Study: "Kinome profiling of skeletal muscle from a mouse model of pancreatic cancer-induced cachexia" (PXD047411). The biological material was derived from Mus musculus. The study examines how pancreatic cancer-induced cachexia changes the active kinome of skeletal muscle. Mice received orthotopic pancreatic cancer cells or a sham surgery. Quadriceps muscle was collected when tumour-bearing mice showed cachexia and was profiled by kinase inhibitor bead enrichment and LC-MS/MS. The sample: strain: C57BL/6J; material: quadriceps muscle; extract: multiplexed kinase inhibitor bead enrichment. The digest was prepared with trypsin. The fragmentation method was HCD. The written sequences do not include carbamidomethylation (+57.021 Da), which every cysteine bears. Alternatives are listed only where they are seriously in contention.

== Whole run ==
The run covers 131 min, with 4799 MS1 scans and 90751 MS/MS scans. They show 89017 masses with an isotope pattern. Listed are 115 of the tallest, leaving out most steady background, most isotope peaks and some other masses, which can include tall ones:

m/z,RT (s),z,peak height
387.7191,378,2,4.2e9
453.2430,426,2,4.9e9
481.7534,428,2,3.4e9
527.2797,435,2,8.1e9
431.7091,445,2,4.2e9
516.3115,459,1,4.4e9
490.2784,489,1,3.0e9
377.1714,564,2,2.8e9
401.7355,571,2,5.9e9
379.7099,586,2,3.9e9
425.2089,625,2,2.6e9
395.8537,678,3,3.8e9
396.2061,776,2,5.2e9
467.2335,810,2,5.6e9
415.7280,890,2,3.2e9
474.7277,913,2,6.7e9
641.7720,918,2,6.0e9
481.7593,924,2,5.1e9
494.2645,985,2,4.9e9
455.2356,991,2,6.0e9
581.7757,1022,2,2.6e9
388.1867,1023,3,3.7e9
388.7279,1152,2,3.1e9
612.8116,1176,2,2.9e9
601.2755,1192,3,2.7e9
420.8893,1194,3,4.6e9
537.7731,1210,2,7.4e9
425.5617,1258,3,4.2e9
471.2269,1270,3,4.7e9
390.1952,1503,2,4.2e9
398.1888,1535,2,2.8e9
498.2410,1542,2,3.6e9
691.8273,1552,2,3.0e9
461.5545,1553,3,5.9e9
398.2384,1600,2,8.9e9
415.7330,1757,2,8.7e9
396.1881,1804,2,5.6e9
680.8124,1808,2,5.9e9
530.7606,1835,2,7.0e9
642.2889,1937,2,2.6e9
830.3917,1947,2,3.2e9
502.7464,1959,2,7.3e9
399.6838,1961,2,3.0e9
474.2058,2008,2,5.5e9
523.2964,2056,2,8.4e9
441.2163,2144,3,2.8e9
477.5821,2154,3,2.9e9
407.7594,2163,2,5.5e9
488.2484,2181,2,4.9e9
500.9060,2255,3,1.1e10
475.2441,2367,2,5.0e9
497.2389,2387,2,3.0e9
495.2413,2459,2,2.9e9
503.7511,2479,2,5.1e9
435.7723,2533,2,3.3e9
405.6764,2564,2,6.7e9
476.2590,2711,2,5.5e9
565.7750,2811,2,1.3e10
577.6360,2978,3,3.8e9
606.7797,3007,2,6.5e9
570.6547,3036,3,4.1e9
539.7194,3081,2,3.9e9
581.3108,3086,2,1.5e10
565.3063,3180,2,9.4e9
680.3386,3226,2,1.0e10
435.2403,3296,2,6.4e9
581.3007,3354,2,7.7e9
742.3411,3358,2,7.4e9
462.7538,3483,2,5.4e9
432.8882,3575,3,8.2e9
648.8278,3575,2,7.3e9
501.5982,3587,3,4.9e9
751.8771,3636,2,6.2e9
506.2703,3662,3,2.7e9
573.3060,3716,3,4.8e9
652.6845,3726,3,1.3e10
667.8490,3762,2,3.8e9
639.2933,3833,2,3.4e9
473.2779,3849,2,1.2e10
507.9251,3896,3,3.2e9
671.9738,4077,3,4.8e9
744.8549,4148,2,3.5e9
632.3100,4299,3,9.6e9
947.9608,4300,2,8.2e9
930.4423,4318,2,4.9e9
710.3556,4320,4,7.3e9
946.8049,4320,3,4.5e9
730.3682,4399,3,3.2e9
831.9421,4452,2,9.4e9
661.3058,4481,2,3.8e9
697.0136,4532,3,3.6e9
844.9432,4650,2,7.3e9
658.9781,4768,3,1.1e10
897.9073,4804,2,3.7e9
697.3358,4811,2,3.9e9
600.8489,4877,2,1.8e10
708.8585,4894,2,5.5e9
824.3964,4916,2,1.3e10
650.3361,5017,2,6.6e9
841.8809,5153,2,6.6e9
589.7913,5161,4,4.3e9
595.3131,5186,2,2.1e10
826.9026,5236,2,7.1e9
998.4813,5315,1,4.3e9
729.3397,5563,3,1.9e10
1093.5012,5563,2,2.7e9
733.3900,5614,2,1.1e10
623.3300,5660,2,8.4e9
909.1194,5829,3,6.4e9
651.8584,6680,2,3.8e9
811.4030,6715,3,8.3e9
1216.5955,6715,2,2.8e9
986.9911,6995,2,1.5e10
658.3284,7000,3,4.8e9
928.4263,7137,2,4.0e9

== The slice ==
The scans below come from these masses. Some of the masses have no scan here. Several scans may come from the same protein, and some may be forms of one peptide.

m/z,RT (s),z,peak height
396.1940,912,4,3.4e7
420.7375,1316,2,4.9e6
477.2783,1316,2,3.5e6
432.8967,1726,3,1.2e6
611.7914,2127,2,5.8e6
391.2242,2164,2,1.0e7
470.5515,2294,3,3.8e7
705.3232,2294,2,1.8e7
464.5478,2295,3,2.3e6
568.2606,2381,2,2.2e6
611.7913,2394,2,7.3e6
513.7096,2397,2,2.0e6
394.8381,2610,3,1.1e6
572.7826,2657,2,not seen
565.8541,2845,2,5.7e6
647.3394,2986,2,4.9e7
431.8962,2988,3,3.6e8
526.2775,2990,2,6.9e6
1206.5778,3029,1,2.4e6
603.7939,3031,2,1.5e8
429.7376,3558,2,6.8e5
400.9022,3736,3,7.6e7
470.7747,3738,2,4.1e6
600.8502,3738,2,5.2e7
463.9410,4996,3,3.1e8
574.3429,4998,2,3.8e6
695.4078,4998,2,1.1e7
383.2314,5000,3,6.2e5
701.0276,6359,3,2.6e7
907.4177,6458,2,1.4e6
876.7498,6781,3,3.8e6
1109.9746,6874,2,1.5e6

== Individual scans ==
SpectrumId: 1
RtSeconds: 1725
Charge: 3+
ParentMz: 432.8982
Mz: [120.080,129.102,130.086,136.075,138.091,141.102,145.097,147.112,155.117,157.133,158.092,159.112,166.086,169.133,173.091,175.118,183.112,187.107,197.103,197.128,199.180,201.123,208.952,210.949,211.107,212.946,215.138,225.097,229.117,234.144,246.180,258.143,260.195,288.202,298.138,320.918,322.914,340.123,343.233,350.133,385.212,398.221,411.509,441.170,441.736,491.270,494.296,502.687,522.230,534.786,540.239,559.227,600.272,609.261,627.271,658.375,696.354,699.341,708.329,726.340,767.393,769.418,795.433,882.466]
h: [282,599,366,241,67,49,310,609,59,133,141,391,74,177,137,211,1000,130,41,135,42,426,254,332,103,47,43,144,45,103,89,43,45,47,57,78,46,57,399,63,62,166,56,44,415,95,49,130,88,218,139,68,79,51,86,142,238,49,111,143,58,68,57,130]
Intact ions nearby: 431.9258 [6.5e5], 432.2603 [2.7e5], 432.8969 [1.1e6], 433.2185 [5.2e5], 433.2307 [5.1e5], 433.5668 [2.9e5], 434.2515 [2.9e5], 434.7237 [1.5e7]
Identified fragments: y1 at 147.11; y2 at 246.18; y3 at 343.23; y6 at 658.38; y7 at 795.43; y7^2 at 398.22; y8 at 882.47; y8^2 at 441.74; y9^2 at 491.27; y10^2 at 534.79; b2 at 229.12; y1-18 at 129.10; y1-17 at 130.09; b2-18 at 211.11; b3-18 at 298.14; a2 at 201.12; internal SHD at 340.12; internal SHDT at 441.17
Suggested sequence: EVSVSHDTVPVK
Estimated probability: 0.99
Protein: Titin (Ttn, A2ASS6)

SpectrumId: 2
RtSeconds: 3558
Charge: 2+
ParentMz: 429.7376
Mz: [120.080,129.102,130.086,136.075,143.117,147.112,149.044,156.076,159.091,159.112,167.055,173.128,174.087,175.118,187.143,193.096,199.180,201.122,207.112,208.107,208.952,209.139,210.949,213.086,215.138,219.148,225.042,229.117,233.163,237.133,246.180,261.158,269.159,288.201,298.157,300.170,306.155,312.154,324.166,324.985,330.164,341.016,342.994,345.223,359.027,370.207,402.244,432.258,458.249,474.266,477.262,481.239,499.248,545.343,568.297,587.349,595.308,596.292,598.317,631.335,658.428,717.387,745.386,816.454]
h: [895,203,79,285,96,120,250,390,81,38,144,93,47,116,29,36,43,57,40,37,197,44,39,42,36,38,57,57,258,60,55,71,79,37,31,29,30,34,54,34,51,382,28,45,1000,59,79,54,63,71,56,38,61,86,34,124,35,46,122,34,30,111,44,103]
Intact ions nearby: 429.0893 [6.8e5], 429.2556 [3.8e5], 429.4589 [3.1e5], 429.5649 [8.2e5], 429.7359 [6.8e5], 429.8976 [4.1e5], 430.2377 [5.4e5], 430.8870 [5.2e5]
Identified fragments: y1 at 156.08; y2 at 269.16; y3 at 370.21; y4 at 499.25; y5 at 598.32; y6 at 745.39; b2 at 261.16; y4-18 at 481.24; a2 at 233.16; internal VET-18 at 312.15; internal VET at 330.16; Imm-F at 120.08
Suggested sequence: LFVETLH
Estimated probability: 0.99
Protein: Titin (Ttn, A2ASS6)

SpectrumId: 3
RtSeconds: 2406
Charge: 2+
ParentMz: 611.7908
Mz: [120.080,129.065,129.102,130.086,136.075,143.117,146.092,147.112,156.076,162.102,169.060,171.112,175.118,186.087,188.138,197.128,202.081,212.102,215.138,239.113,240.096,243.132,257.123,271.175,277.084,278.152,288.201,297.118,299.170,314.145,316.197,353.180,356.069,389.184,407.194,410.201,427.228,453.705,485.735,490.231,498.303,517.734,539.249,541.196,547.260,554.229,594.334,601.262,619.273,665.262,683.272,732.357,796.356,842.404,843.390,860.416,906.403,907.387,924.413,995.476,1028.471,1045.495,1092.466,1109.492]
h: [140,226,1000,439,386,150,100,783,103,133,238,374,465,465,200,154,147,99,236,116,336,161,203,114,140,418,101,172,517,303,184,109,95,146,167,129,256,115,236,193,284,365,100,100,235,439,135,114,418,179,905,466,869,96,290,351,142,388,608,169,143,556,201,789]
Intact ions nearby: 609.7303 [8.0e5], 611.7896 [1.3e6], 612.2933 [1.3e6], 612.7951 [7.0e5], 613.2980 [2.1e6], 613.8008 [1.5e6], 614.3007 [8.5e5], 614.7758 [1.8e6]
Identified fragments: y1 at 147.11; y2 at 278.15; y3 at 407.19; y4 at 554.23; y5 at 683.27; y6 at 796.36; y7 at 924.41; y9 at 1109.49; b2 at 171.11; b3 at 299.17; b4 at 427.23; y1-18 at 129.10; y1-17 at 130.09; y3-18 at 389.18; y4-64 at 490.23; y5-64 at 619.27; y5-18 at 665.26; y6-64 at 732.36; y7-64 at 860.42; y7-18 at 906.40; y7-17 at 907.39; y7-18^2 at 453.71; y8-18^2 at 517.73; y9-64 at 1045.50; y9-17 at 1092.47; b4-17 at 410.20; a2 at 143.12; a3 at 271.18; internal GQ at 186.09; internal IE-28 at 215.14; internal IE at 243.13; internal QQ at 257.12; internal EM[Oxidation] at 277.08; internal GQQ at 314.15
Suggested sequence: IGQQIEM[Oxidation]EMK
Estimated probability: 0.99
Protein: Titin (Ttn, A2ASS6)

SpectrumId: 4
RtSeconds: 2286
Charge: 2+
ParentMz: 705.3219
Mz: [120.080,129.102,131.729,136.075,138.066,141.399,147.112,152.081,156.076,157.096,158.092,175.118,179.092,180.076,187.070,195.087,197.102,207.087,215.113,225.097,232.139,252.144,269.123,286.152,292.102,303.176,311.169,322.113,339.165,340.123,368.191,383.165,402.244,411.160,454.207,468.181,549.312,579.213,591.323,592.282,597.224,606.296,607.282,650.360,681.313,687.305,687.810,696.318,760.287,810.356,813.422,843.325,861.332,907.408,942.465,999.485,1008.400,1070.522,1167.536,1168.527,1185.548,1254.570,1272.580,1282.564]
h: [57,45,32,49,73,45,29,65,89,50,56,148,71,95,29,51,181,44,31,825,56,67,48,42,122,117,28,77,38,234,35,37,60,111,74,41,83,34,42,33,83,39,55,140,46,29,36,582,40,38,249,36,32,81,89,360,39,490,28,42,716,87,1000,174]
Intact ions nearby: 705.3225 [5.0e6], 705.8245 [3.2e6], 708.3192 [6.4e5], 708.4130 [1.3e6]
Identified fragments: y1 at 175.12; y2 at 232.14; y3 at 303.18; y4 at 402.24; y5 at 549.31; y6 at 650.36; y7 at 813.42; y8 at 942.47; y9 at 999.49; y10 at 1070.52; y11 at 1185.55; y12 at 1272.58; b2 at 225.10; b3 at 340.12; b4 at 411.16; b5 at 468.18; b6 at 597.22; b7 at 760.29; b8 at 861.33; b9 at 1008.40; y1-17 at 158.09; y2-17 at 215.11; y3-17 at 286.15; y11-18 at 1167.54; y11-17 at 1168.53; y12-18 at 1254.57; b2-18 at 207.09; b3-18 at 322.11; b6-18 at 579.21; b8-18 at 843.33; a2 at 197.10; a4 at 383.17; parent-18^2 at 696.32; internal DA at 187.07; Imm-F at 120.08; Imm-Y at 136.08
Suggested sequence: HSDAGEYTFVAGR
Estimated probability: 0.99
Protein: Titin (Ttn, A2ASS6)

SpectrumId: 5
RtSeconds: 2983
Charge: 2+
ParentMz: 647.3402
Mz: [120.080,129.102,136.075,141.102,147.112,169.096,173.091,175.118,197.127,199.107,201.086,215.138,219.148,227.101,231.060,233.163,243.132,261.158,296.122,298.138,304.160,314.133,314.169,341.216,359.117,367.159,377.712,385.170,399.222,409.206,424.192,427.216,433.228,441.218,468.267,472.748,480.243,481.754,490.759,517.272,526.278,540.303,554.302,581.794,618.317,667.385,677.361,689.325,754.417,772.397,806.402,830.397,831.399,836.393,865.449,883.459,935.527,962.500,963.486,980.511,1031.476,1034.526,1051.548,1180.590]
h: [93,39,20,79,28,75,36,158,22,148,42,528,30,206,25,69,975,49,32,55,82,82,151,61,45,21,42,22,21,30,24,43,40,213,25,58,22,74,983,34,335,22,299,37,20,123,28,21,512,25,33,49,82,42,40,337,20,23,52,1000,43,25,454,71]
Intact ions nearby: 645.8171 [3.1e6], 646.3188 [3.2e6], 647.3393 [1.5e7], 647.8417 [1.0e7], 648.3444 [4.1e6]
Identified fragments: y1 at 175.12; y2 at 304.16; y3 at 441.22; y4 at 554.30; y5 at 667.39; y6 at 754.42; y6^2 at 377.71; y7 at 883.46; y8 at 980.51; y8^2 at 490.76; y9 at 1051.55; y9^2 at 526.28; y10 at 1180.59; b2 at 243.13; b3 at 314.17; y3-17 at 424.19; y7-18 at 865.45; y7-18^2 at 433.23; y8-18 at 962.50; y8-17 at 963.49; y8-18^2 at 481.75; y9-17 at 1034.53; y9-18^2 at 517.27; y10-18^2 at 581.79; a2 at 215.14; internal AP-28 at 141.10; internal AP at 169.10; internal EA-28 at 173.09; internal PE-28 at 199.11; internal EA at 201.09; internal PE at 227.10; internal PES-18 at 296.12; internal EAP at 298.14; internal PES at 314.13; internal APES at 385.17; internal PESI at 427.22; internal PESIL at 540.30; internal PESILH at 677.36
Suggested sequence: LEAPESILHER
Estimated probability: 0.99
Protein: Titin (Ttn, A2ASS6)
Probably co-isolated: DDQVFSM[Oxidation]NPPK (2+), giving y1 at 147.11; b2 at 231.06; y3 at 341.22; b3 at 359.12; y6 at 689.33; y7 at 836.39

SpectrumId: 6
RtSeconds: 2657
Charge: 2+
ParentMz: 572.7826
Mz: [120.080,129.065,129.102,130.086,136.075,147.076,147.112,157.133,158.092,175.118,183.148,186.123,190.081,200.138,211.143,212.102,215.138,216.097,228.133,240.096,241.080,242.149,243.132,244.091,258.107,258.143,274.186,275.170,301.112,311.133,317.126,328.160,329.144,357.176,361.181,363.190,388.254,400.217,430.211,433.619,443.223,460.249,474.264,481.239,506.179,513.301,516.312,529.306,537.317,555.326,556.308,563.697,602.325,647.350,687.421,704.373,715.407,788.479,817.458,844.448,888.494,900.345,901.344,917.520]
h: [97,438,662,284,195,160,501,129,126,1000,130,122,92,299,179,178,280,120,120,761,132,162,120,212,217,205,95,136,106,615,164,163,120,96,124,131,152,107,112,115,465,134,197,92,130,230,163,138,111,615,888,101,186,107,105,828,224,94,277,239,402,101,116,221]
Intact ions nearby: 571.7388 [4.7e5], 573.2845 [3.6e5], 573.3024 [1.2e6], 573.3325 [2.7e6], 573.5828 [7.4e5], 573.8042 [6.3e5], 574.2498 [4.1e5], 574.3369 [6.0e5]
Identified fragments: y1 at 175.12; y3 at 361.18; y4 at 474.26; y5 at 602.33; y6 at 715.41; y7 at 844.45; b3 at 301.11; y1-17 at 158.09
Suggested sequence: DGQELQIADR
Estimated probability: 0.90
Protein: Titin (Ttn, A2ASS6)

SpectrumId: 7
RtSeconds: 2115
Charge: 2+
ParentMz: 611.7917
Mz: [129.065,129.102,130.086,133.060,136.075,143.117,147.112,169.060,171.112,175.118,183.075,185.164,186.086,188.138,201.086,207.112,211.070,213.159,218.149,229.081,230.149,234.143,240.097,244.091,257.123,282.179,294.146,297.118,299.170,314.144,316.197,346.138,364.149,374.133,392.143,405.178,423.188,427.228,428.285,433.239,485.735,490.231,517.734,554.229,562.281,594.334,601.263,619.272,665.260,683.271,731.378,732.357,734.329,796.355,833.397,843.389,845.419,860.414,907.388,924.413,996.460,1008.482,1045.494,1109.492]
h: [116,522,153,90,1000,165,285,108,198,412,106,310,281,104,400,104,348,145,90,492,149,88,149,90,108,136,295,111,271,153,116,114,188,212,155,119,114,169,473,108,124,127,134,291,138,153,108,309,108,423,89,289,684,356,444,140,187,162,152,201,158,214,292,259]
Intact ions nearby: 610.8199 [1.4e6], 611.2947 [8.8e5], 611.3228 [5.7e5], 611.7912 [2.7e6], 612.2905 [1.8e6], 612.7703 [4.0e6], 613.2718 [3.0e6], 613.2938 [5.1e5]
Same precursor as scan 3, but 5 min earlier. A modification may sit on another residue here, which would move the fragments between the two sites. Shared peaks include that scan's b3, b4, y1, y4, y5, y6, y7 and y9.
Identified fragments: y1 at 147.11; y2 at 294.15; y3 at 423.19; y4 at 554.23; y5 at 683.27; y6 at 796.36; y7 at 924.41; y9 at 1109.49; b2 at 171.11; b3 at 299.17; b4 at 427.23; y1-18 at 129.10; y1-17 at 130.09; y2-64 at 230.15; y3-18 at 405.18; y4-64 at 490.23; y5-64 at 619.27; y5-18 at 665.26; y6-64 at 732.36; y7-64 at 860.41; y7-17 at 907.39; y8-18^2 at 517.73; y9-64 at 1045.49; a2 at 143.12; internal GQQ at 314.14
Suggested sequence: IGQQIEMEM[Oxidation]K
Estimated probability: 0.99
Protein: Titin (Ttn, A2ASS6)

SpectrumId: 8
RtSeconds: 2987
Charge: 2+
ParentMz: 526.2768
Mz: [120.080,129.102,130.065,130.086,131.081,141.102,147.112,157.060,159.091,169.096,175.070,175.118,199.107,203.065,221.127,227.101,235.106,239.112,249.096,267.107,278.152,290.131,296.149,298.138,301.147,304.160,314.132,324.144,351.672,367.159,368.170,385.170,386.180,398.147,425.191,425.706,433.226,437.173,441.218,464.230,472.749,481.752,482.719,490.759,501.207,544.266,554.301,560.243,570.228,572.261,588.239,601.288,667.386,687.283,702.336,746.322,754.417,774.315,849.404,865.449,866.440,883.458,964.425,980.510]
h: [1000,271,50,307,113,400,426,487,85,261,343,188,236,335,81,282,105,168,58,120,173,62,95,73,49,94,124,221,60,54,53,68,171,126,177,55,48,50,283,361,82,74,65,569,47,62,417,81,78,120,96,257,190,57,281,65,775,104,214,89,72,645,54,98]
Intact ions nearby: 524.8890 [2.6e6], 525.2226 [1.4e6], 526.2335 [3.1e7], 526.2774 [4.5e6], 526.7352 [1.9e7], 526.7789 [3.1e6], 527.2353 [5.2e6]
Relative to scan 5, this peptide measures about 242.13 Da lighter. The peaks in common include scan 5's y2, y3, y4, y5, y6, y7, y8 and y8^2.
Identified fragments: y1 at 175.12; y2 at 304.16; y3 at 441.22; y4 at 554.30; y5 at 667.39; y6 at 754.42; y7 at 883.46; y8 at 980.51; y8^2 at 490.76; b2 at 169.10; b3 at 298.14; b4 at 385.17; y7-18 at 865.45; y7-17 at 866.44; y7-18^2 at 433.23; y8-18^2 at 481.75; b4-18 at 367.16; a2 at 141.10; internal PES at 314.13
Suggested sequence: APESILHER
Estimated probability: 0.99
Protein: Titin (Ttn, A2ASS6)
Probably co-isolated: SDFTHWMK (2+), giving y1 at 147.11; b2 at 203.07; y2 at 278.15; y3 at 464.23; b5 at 588.24; y4 at 601.29; y5 at 702.34; b6 at 774.32; y6 at 849.40; y7 at 964.43

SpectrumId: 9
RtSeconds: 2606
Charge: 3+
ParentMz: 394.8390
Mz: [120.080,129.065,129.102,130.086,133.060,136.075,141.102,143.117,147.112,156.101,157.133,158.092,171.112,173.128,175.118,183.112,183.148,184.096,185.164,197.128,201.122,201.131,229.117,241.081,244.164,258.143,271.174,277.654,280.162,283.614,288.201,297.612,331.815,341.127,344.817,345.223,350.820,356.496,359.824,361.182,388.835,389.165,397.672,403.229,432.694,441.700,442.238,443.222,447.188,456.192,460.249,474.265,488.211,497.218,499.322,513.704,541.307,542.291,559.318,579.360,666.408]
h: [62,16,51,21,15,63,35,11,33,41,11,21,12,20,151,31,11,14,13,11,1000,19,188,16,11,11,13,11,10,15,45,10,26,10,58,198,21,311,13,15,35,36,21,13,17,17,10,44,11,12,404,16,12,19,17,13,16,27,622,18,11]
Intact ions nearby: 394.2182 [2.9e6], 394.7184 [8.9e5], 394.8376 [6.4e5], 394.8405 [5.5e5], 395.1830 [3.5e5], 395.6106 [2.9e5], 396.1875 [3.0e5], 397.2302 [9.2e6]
Identified fragments: none
Suggested sequence: no peptide assigned

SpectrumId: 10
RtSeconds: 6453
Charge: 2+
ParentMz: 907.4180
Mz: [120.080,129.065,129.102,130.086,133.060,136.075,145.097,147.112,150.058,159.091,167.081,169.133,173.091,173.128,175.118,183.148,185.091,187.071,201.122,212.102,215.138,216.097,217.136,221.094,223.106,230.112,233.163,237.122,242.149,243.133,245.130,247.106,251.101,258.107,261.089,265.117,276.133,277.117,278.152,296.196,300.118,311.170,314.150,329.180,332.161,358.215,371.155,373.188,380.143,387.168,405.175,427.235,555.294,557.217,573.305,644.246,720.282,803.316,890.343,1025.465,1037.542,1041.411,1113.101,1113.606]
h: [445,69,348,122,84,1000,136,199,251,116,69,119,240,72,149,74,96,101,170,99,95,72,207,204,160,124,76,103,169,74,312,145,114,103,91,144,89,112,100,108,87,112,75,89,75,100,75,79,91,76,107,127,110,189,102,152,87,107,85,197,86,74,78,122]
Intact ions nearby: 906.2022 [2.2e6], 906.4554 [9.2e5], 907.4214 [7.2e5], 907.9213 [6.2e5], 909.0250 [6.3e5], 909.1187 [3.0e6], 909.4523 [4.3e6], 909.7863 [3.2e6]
Identified fragments: y1 at 150.06; y2 at 221.09; y10 at 1041.41; b2 at 245.13; b3 at 358.22; b5 at 573.31; b5-18 at 555.29; a2 at 217.14; internal AGE at 258.11; internal PSD at 300.12; internal LQS-18 at 311.17; internal LQS at 329.18; internal PSDA at 371.16; internal MLQ at 373.19; internal PSDAGE at 557.22; Imm-Y at 136.08
Suggested sequence: LMLQSISPSDAGEYTAM
Estimated probability: 0.85
Protein: Titin (Ttn, A2ASS6)

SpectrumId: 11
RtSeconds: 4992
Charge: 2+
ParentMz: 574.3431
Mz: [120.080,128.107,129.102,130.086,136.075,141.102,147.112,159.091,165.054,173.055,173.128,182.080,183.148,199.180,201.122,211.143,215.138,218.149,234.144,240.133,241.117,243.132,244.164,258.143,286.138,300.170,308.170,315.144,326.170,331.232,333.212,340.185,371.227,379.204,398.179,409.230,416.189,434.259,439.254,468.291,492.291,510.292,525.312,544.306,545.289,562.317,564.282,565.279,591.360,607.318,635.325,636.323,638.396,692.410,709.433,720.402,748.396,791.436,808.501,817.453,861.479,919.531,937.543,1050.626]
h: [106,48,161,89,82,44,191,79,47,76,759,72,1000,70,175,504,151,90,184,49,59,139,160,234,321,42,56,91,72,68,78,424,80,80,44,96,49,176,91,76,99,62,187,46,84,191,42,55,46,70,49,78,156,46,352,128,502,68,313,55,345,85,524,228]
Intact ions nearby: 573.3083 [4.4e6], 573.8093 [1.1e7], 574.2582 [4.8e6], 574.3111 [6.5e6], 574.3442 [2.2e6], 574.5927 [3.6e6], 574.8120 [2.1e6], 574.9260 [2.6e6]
Identified fragments: y1 at 147.11; y2 at 218.15; y3 at 331.23; y4 at 468.29; y5 at 525.31; y6 at 638.40; y7 at 709.43; y8 at 808.50; y9 at 937.54; y10 at 1050.63; b2 at 211.14; b3 at 340.19; b4 at 439.25; b5 at 510.29; b8 at 817.45; b8^2 at 409.23; y1-18 at 129.10; y1-17 at 130.09; y2-17 at 201.12; y7-17 at 692.41; y9-18 at 919.53; a2 at 183.15; internal LE-28 at 215.14; internal LE at 243.13; internal LGH at 308.17
Suggested sequence: PLEVALGHLAK
Estimated probability: 0.99
Protein: Titin (Ttn, A2ASS6)

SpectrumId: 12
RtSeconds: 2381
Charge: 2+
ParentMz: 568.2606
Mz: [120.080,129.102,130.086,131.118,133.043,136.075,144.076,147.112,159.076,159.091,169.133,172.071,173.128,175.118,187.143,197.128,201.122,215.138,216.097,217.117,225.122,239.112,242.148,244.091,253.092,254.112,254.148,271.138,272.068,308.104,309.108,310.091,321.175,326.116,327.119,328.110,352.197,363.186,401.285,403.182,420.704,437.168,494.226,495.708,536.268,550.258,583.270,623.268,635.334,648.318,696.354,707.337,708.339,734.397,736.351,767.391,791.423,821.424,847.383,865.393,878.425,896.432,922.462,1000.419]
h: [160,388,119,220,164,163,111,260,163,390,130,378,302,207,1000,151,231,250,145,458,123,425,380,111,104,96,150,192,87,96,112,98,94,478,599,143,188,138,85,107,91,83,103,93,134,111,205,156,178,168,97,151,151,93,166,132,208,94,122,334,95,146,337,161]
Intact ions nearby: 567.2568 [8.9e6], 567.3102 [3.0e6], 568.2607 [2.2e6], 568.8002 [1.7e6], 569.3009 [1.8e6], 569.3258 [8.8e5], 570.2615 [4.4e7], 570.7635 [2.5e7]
Identified fragments: y1 at 147.11; y3 at 363.19; y4 at 494.23; y5 at 623.27; y6 at 736.35; y7 at 865.39; b2 at 172.07; b3 at 271.14; y1-18 at 129.10; y1-17 at 130.09; y7-18 at 847.38; b3-17 at 254.11; a2 at 144.08
Suggested sequence: NGVEIEMSEK
Estimated probability: 0.90
Protein: Titin (Ttn, A2ASS6)
Probably co-isolated: GTWGVVSAGSSK (2+), giving b2 at 159.08; y3 at 321.18; y6 at 536.27; y7 at 635.33; y8 at 734.40; y9 at 791.42

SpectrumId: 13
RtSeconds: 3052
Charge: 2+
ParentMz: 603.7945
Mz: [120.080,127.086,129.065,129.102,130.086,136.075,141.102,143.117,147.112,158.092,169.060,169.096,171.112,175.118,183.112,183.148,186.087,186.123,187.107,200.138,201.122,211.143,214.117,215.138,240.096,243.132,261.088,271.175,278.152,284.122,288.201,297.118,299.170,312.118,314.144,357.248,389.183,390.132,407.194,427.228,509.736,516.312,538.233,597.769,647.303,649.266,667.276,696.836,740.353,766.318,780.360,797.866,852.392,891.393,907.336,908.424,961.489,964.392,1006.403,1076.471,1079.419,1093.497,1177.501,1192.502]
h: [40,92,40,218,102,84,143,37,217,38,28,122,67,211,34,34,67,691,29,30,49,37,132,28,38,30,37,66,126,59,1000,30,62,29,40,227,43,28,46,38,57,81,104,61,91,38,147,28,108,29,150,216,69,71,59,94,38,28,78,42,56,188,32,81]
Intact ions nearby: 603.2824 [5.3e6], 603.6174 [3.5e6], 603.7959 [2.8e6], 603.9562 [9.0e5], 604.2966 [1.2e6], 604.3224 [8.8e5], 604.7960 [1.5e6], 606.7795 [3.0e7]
Against scan 3, the neutral mass is about 15.99 Da lighter. Shared peaks include that scan's b2, b3, b4, y1, y2 and y3. Moved by the same mass: scan 3's y4 to 538.23, y5 to 667.28, y6 to 780.36, y7 to 908.42, y9 to 1093.50.
Identified fragments: y1 at 147.11; y2 at 278.15; y3 at 407.19; y4 at 538.23; y5 at 667.28; y6 at 780.36; y7 at 908.42; y9 at 1093.50; b2 at 171.11; b3 at 299.17; b4 at 427.23; y1-18 at 129.10; y1-17 at 130.09; y3-18 at 389.18; y5-18 at 649.27; y7-17 at 891.39; y8-18^2 at 509.74; y9-17 at 1076.47; a2 at 143.12; a3 at 271.18; internal GQQ at 314.14; internal EME at 390.13
Suggested sequence: IGQQIEMEMK
Estimated probability: 0.99
Protein: Titin (Ttn, A2ASS6)

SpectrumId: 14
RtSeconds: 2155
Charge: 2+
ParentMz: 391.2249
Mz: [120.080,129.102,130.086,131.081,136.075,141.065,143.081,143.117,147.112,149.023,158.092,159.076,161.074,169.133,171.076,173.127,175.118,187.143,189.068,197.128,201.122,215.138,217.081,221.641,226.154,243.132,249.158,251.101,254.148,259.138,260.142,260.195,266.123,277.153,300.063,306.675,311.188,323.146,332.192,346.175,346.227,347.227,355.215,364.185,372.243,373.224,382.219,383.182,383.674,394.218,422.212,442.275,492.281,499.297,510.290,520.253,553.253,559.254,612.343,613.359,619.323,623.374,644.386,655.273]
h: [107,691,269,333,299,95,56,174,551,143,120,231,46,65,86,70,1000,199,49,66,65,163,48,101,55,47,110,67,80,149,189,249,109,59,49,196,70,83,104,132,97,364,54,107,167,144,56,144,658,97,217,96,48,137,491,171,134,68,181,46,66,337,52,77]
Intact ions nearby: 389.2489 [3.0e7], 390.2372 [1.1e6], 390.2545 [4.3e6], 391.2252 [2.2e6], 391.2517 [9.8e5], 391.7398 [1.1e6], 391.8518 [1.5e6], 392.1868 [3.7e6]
Identified fragments: y1 at 147.11; y2 at 260.20; y3 at 347.23; y4 at 510.29; y5 at 623.37; b2 at 159.08; y1-18 at 129.10; y1-17 at 130.09; y4-18 at 492.28; b2-18 at 141.07; b3-18 at 254.15; a2 at 131.08; parent-18^2 at 382.22; internal LYS-18 at 346.18; internal LYS at 364.19; Imm-Y at 136.08
Suggested sequence: GTLYSLK
Estimated probability: 0.99
Protein: Titin (Ttn, A2ASS6)

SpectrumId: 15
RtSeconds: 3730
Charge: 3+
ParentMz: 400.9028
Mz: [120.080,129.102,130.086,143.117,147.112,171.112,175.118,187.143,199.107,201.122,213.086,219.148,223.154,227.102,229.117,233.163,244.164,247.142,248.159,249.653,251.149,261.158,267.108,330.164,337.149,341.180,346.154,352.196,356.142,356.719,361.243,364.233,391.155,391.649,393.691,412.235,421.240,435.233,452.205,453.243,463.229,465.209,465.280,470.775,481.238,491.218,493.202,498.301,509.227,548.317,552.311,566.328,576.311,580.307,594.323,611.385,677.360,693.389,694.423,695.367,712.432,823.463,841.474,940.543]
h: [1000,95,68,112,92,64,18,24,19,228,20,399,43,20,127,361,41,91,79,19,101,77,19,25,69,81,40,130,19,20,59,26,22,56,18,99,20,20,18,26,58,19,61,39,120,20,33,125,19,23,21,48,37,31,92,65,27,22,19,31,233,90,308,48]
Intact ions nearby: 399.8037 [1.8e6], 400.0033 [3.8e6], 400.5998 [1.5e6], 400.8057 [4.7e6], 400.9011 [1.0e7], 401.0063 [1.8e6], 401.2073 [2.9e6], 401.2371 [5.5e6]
Compared with scan 2, the neutral mass is about 342.23 Da heavier. Recurring here: scan 2's b2. Shifted by that mass: that scan's y1 to 498.30 (y4 here), y2 to 611.39 (y5 here), y3 to 712.43 (y6 here), y4 to 841.47 (y7 here), y5 to 940.54 (y8 here).
Identified fragments: y1 at 147.11; y2 at 248.16; y3 at 361.24; y4 at 498.30; y4^2 at 249.65; y5 at 611.39; y6 at 712.43; y6^2 at 356.72; y7 at 841.47; y7^2 at 421.24; y8 at 940.54; y8^2 at 470.78; b2 at 261.16; y1-18 at 129.10; y1-17 at 130.09; y6-18 at 694.42; y7-18 at 823.46; y7-18^2 at 412.24; a2 at 233.16; internal VE-28 at 201.12; internal FV-28 at 219.15; internal LH-28 at 223.15; internal VE at 229.12; internal FV at 247.14; internal LH at 251.15; internal VET at 330.16; internal TLH at 352.20; internal LHI at 364.23; internal TLHI at 465.28; internal ETLH at 481.24; Imm-F at 120.08
Suggested sequence: LFVETLHITK
Estimated probability: 0.99
Protein: Titin (Ttn, A2ASS6)

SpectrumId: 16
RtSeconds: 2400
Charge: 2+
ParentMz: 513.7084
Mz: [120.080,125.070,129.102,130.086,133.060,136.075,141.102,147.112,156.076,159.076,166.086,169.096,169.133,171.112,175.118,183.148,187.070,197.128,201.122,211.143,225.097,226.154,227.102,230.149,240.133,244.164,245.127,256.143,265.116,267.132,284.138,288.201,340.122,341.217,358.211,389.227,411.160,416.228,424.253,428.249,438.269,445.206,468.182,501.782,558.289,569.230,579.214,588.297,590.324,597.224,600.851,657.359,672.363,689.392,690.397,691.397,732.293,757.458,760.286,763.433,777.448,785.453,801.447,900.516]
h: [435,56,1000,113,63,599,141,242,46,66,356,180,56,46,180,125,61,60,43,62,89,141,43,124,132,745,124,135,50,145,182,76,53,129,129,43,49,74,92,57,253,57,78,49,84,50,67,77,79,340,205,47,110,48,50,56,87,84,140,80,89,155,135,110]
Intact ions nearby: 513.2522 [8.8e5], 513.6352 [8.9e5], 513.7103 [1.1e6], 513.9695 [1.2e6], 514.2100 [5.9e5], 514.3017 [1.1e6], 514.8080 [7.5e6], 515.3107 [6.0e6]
Compared with scan 4, the neutral mass is about 383.23 Da lighter. Recurring here: scan 4's b2, b3, b4, b5, b6 and b7. Moved by the same mass: scan 4's y5 to 166.09 (y1 here), y6 to 267.13 (y2 here).
Identified fragments: y1 at 166.09; y2 at 267.13; b2 at 225.10; b3 at 340.12; b4 at 411.16; b5 at 468.18; b6 at 597.22; b7 at 760.29; b6-18 at 579.21; a6 at 569.23; a7 at 732.29; Imm-F at 120.08; Imm-Y at 136.08
Suggested sequence: HSDAGEYTF
Estimated probability: 0.99
Protein: Titin (Ttn, A2ASS6)

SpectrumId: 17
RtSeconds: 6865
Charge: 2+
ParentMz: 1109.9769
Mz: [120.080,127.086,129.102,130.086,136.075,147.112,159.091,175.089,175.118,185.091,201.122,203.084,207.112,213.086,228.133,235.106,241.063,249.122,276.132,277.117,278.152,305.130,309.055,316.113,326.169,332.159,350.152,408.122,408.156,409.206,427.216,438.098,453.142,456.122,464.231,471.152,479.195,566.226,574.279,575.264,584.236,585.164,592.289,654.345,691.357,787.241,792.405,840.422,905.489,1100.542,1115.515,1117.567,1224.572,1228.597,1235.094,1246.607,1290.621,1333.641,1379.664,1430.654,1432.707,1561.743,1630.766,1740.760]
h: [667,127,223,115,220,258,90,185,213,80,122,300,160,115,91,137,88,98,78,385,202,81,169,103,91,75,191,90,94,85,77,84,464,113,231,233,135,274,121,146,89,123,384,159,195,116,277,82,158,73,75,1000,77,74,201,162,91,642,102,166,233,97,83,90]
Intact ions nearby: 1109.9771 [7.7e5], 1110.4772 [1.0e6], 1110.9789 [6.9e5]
Identified fragments: y1 at 147.11; y2 at 278.15; y3 at 464.23; y4 at 592.29; y5 at 691.36; y6 at 792.41; y7 at 905.49; y9 at 1117.57; y10 at 1246.61; y11 at 1333.64; y12 at 1432.71; y13 at 1561.74; y1-18 at 129.10; y1-17 at 130.09; y4-18 at 574.28; y4-17 at 575.26; y9-17 at 1100.54; y10-18 at 1228.60; internal PD-28 at 185.09; internal TV at 201.12; internal PD at 213.09; internal VQ at 228.13; internal FE-28 at 249.12; internal FE at 277.12; internal PDI at 326.17; internal PDIT at 427.22; internal PDITVQ at 654.35; Imm-F at 120.08; Imm-W at 159.09
Suggested sequence: AM[Oxidation]FECEVSEPDITVQWMK selected as M+3
Estimated probability: 0.90
Protein: Titin (Ttn, A2ASS6)

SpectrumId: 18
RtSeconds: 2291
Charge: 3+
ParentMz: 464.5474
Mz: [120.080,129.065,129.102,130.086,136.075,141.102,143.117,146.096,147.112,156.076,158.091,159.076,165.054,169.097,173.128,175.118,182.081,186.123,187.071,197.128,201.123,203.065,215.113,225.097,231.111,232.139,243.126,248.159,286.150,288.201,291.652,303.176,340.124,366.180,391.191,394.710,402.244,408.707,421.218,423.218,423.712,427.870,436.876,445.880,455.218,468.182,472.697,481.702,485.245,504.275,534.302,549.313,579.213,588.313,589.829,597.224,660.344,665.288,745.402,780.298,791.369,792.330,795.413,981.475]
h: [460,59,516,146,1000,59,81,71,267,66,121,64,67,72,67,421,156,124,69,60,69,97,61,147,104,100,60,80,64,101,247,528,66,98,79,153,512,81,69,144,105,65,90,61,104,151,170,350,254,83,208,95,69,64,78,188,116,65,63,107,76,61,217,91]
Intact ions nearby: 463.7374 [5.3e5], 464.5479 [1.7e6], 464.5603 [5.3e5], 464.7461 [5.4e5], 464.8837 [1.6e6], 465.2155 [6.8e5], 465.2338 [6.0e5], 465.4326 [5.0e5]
Relative to scan 4, the neutral mass is about 18.01 Da lighter. Shared peaks include that scan's b3, b5, b6, y1, y2, y3, y4 and y5. Shifted by that mass: that scan's y7 to 795.41, y9 to 981.48.
Identified fragments: y1 at 175.12; y2 at 232.14; y3 at 303.18; y4 at 402.24; y5 at 549.31; y7 at 795.41; y9 at 981.48; b2 at 225.10; b3 at 340.12; b5 at 468.18; b6 at 597.22; y1-17 at 158.09; y2-17 at 215.11; y3-17 at 286.15; b6-18 at 579.21; internal AG at 129.07; internal DA-28 at 159.08; internal DA at 187.07; internal SD at 203.07; internal T[Dehydrated]F at 231.11; Imm-F at 120.08; Imm-Y at 136.08
Suggested sequence: HSDAGEYT[Dehydrated]FVAGR
Estimated probability: 0.85
Protein: Titin (Ttn, A2ASS6)

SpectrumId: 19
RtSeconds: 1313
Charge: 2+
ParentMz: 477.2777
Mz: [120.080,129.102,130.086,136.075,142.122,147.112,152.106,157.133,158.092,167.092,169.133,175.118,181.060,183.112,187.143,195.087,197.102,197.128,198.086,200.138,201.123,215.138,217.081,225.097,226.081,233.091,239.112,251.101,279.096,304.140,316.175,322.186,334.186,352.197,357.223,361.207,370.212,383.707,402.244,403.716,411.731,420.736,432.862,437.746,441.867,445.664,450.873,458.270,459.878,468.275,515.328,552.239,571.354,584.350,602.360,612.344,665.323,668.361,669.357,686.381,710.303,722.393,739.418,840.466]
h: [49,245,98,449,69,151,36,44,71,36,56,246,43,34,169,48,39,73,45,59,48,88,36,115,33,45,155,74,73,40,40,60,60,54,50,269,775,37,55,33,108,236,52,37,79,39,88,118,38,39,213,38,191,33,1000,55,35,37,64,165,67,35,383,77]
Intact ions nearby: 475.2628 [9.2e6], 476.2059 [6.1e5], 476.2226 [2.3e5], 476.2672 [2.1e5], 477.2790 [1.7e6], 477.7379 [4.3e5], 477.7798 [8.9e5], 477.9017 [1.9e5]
Identified fragments: y1 at 175.12; y3 at 402.24; y4 at 515.33; y5 at 602.36; y6 at 739.42; y6^2 at 370.21; y7 at 840.47; y7^2 at 420.74; b2 at 215.14; b3 at 352.20; y1-17 at 158.09; y5-18 at 584.35; y6-17 at 722.39; y6-18^2 at 361.21; y7-18^2 at 411.73; b2-18 at 197.13; b3-18 at 334.19; a2 at 187.14; parent-18^2 at 468.28; internal SL-18 at 183.11; internal HS-28 at 197.10; internal SL at 201.12; internal HS at 225.10; internal TH at 239.11
Suggested sequence: LTHSLNIR
Estimated probability: 0.99
Protein: Titin (Ttn, A2ASS6)

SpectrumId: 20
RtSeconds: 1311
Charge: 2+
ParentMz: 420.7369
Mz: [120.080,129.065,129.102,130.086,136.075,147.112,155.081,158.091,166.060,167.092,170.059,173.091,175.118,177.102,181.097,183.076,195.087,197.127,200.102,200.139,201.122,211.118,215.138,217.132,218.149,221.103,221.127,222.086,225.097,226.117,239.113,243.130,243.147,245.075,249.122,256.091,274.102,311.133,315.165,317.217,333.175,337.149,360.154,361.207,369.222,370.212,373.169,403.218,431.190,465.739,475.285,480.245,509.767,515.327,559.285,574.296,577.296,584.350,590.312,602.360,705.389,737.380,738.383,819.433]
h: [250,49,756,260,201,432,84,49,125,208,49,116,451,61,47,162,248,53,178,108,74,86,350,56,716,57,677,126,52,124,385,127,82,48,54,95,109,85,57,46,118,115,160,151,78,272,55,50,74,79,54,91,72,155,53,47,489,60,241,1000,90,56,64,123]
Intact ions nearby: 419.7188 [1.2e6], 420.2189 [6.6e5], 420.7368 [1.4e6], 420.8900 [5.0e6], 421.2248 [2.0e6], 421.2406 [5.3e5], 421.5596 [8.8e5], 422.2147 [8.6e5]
Against scan 19, this peptide measures about 113.08 Da lighter. The two peak together, so the shorter may have broken off the longer in the ion source. Shared peaks include scan 19's y1, y4, y5 and y6^2. Moved by the same mass: that scan's b3 to 239.11 (b2 here).
Identified fragments: y1 at 175.12; y4 at 515.33; y5 at 602.36; y6^2 at 370.21; b2 at 239.11; y1-17 at 158.09; y5-18 at 584.35; y6-18^2 at 361.21; b2-18 at 221.10; a2 at 211.12; internal SLN at 315.17
Suggested sequence: THSLNIR
Estimated probability: 0.95
Protein: Titin (Ttn, A2ASS6)

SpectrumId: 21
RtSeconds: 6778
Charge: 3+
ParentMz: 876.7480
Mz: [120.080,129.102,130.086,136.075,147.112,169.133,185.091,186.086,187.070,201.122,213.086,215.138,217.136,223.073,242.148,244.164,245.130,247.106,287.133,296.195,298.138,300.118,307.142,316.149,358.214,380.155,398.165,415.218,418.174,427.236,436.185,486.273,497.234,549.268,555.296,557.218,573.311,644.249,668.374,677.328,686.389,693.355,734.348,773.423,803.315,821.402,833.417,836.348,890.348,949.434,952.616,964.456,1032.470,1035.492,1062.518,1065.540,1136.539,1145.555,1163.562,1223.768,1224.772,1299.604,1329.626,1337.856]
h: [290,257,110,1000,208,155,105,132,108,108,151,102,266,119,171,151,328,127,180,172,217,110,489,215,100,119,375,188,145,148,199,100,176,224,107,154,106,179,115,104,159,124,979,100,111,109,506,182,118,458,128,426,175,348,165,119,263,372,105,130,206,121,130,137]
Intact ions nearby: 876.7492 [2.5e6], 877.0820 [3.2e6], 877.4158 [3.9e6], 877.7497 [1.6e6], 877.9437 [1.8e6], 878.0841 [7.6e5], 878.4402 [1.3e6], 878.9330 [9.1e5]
Relative to scan 10, the neutral mass is about 814.40 Da heavier. The peaks in common include scan 10's b2 and b3. Moved by the same mass: that scan's y1 to 964.46 (y8 here), y2 to 1035.49 (y9 here).
Identified fragments: y1 at 147.11; y2 at 307.14; y3 at 436.19; y4 at 549.27; y5 at 677.33; y6 at 734.35; y7 at 833.42; y8 at 964.46; y9 at 1035.49; y10 at 1136.54; y11 at 1299.60; b2 at 245.13; b3 at 358.21; b4 at 486.27; b6 at 686.39; b7 at 773.42; b13 at 1329.63; y1-18 at 129.10; y1-17 at 130.09; y3-18 at 418.17; b5-18 at 555.30; b6-18 at 668.37; a2 at 217.14; internal SP at 185.09; internal GQ at 186.09; internal DA at 187.07; internal SI at 201.12; internal LQ at 242.15; internal PSD at 300.12; internal PSDAGE at 557.22; Imm-Y at 136.08
Suggested sequence: LMLQSISPSDAGEYTAMVGQLECK
Estimated probability: 0.99
Protein: Titin (Ttn, A2ASS6)

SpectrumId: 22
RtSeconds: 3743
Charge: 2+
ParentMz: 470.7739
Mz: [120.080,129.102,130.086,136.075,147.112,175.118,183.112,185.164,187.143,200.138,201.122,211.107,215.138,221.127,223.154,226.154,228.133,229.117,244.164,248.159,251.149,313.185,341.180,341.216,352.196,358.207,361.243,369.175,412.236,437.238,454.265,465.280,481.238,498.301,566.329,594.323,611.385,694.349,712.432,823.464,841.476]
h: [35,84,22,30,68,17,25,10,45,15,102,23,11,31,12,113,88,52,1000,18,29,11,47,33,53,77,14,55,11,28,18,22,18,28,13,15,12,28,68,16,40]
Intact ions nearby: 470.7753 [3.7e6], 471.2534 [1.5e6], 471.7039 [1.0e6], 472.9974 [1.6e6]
Against scan 15, the neutral mass is about 260.15 Da lighter. The two peak together, so the shorter may have broken off the longer in the ion source. The peaks in common include that scan's y1, y2, y3, y4, y5, y6 and y7.
Identified fragments: y1 at 147.11; y2 at 248.16; y3 at 361.24; y4 at 498.30; y5 at 611.39; y6 at 712.43; y7 at 841.48; b2 at 229.12; y1-18 at 129.10; y1-17 at 130.09; y7-18 at 823.46; y7-18^2 at 412.24; b2-18 at 211.11; a2 at 201.12
Suggested sequence: VETLHITK
Estimated probability: 0.99
Protein: Titin (Ttn, A2ASS6)

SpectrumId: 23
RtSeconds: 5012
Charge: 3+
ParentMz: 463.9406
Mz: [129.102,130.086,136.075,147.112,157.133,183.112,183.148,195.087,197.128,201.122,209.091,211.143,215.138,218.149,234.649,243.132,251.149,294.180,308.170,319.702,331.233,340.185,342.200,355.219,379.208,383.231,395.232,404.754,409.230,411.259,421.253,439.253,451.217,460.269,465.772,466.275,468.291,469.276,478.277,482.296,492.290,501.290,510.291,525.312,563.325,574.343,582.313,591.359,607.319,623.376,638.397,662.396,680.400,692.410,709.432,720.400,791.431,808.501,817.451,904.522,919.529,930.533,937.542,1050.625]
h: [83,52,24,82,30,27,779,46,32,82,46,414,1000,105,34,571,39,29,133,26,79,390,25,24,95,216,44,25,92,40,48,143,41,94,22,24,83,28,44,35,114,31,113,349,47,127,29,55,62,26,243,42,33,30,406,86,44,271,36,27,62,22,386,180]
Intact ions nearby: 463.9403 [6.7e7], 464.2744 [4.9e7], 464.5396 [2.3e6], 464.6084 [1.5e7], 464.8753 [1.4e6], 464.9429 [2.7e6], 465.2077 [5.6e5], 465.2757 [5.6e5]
Against scan 11, the neutral mass is about 242.13 Da heavier. The two peak together, so the shorter may have broken off the longer in the ion source. The peaks in common include that scan's y3, y4, y5, y6, y7, y8, y9 and y10. Shifted by that mass: scan 11's b3 to 582.31 (b5 here).
Identified fragments: y1 at 147.11; y2 at 218.15; y3 at 331.23; y4 at 468.29; y4^2 at 234.65; y5 at 525.31; y6 at 638.40; y6^2 at 319.70; y7 at 709.43; y7^2 at 355.22; y8 at 808.50; y8^2 at 404.75; y9 at 937.54; y9^2 at 469.28; y10 at 1050.63; y11^2 at 574.34; y11^3 at 383.23; b2 at 243.13; b3 at 340.19; b5 at 582.31; y1-18 at 129.10; y1-17 at 130.09; y2-17 at 201.12; y7-17 at 692.41; y9-18 at 919.53; y9-18^2 at 460.27; a2 at 215.14; internal PL-28 at 183.15; internal GH at 195.09; internal PL at 211.14; internal HL at 251.15; internal LGH at 308.17; internal LEV at 342.20; internal ALGH at 379.21; internal LGHL at 421.25; internal PLEV at 439.25; internal PLEVA at 510.29; internal PLEVAL at 623.38
Suggested sequence: IEPLEVALGHLAK
Estimated probability: 0.99
Protein: Titin (Ttn, A2ASS6)

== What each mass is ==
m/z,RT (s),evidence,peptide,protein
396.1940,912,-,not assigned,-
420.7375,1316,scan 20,THSLNIR,Ttn
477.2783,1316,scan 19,LTHSLNIR,Ttn
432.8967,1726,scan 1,EVSVSHDTVPVK,Ttn
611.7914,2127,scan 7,IGQQIEMEM[Oxidation]K,Ttn
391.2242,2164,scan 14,GTLYSLK,Ttn
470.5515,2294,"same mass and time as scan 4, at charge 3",HSDAGEYTFVAGR,Ttn
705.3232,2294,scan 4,HSDAGEYTFVAGR,Ttn
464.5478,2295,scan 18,HSDAGEYT[Dehydrated]FVAGR,Ttn
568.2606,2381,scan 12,NGVEIEMSEK,Ttn
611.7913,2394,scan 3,IGQQIEM[Oxidation]EMK,Ttn
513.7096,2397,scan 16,HSDAGEYTF,Ttn
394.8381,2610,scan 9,not assigned,-
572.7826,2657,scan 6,DGQELQIADR,Ttn
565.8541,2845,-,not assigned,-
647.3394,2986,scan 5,LEAPESILHER,Ttn
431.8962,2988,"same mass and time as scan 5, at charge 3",LEAPESILHER,Ttn
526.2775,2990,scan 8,APESILHER,Ttn
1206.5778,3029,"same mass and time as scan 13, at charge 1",IGQQIEMEMK,Ttn
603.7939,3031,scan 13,IGQQIEMEMK,Ttn
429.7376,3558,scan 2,LFVETLH,Ttn
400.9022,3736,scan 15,LFVETLHITK,Ttn
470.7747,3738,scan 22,VETLHITK,Ttn
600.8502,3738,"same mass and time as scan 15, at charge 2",LFVETLHITK,Ttn
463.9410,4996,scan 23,IEPLEVALGHLAK,Ttn
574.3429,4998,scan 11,PLEVALGHLAK,Ttn
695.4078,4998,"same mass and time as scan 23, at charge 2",IEPLEVALGHLAK,Ttn
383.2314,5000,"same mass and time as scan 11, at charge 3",PLEVALGHLAK,Ttn
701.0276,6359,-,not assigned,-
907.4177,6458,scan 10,LMLQSISPSDAGEYTAM,Ttn
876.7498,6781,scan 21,LMLQSISPSDAGEYTAMVGQLECK,Ttn
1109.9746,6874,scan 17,AM[Oxidation]FECEVSEPDITVQWMK selected as M+3,Ttn

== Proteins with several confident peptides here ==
- Scans 1, 2, 3, 4, 5, 6, 7, 8, 10, 11, 12, 13, 14, 15, 16, 17, 18, 19, 20, 21, 22 and 23: 19 peptides of Titin (Ttn, A2ASS6). These scans cover residues 2765-2771, 2821-2832, 2857-2880, 2883-2892, 2923-2932, 3027-3034, 3081-3108, 3218-3230, 3439-3459 and 4350-4362 of its 35213 residues.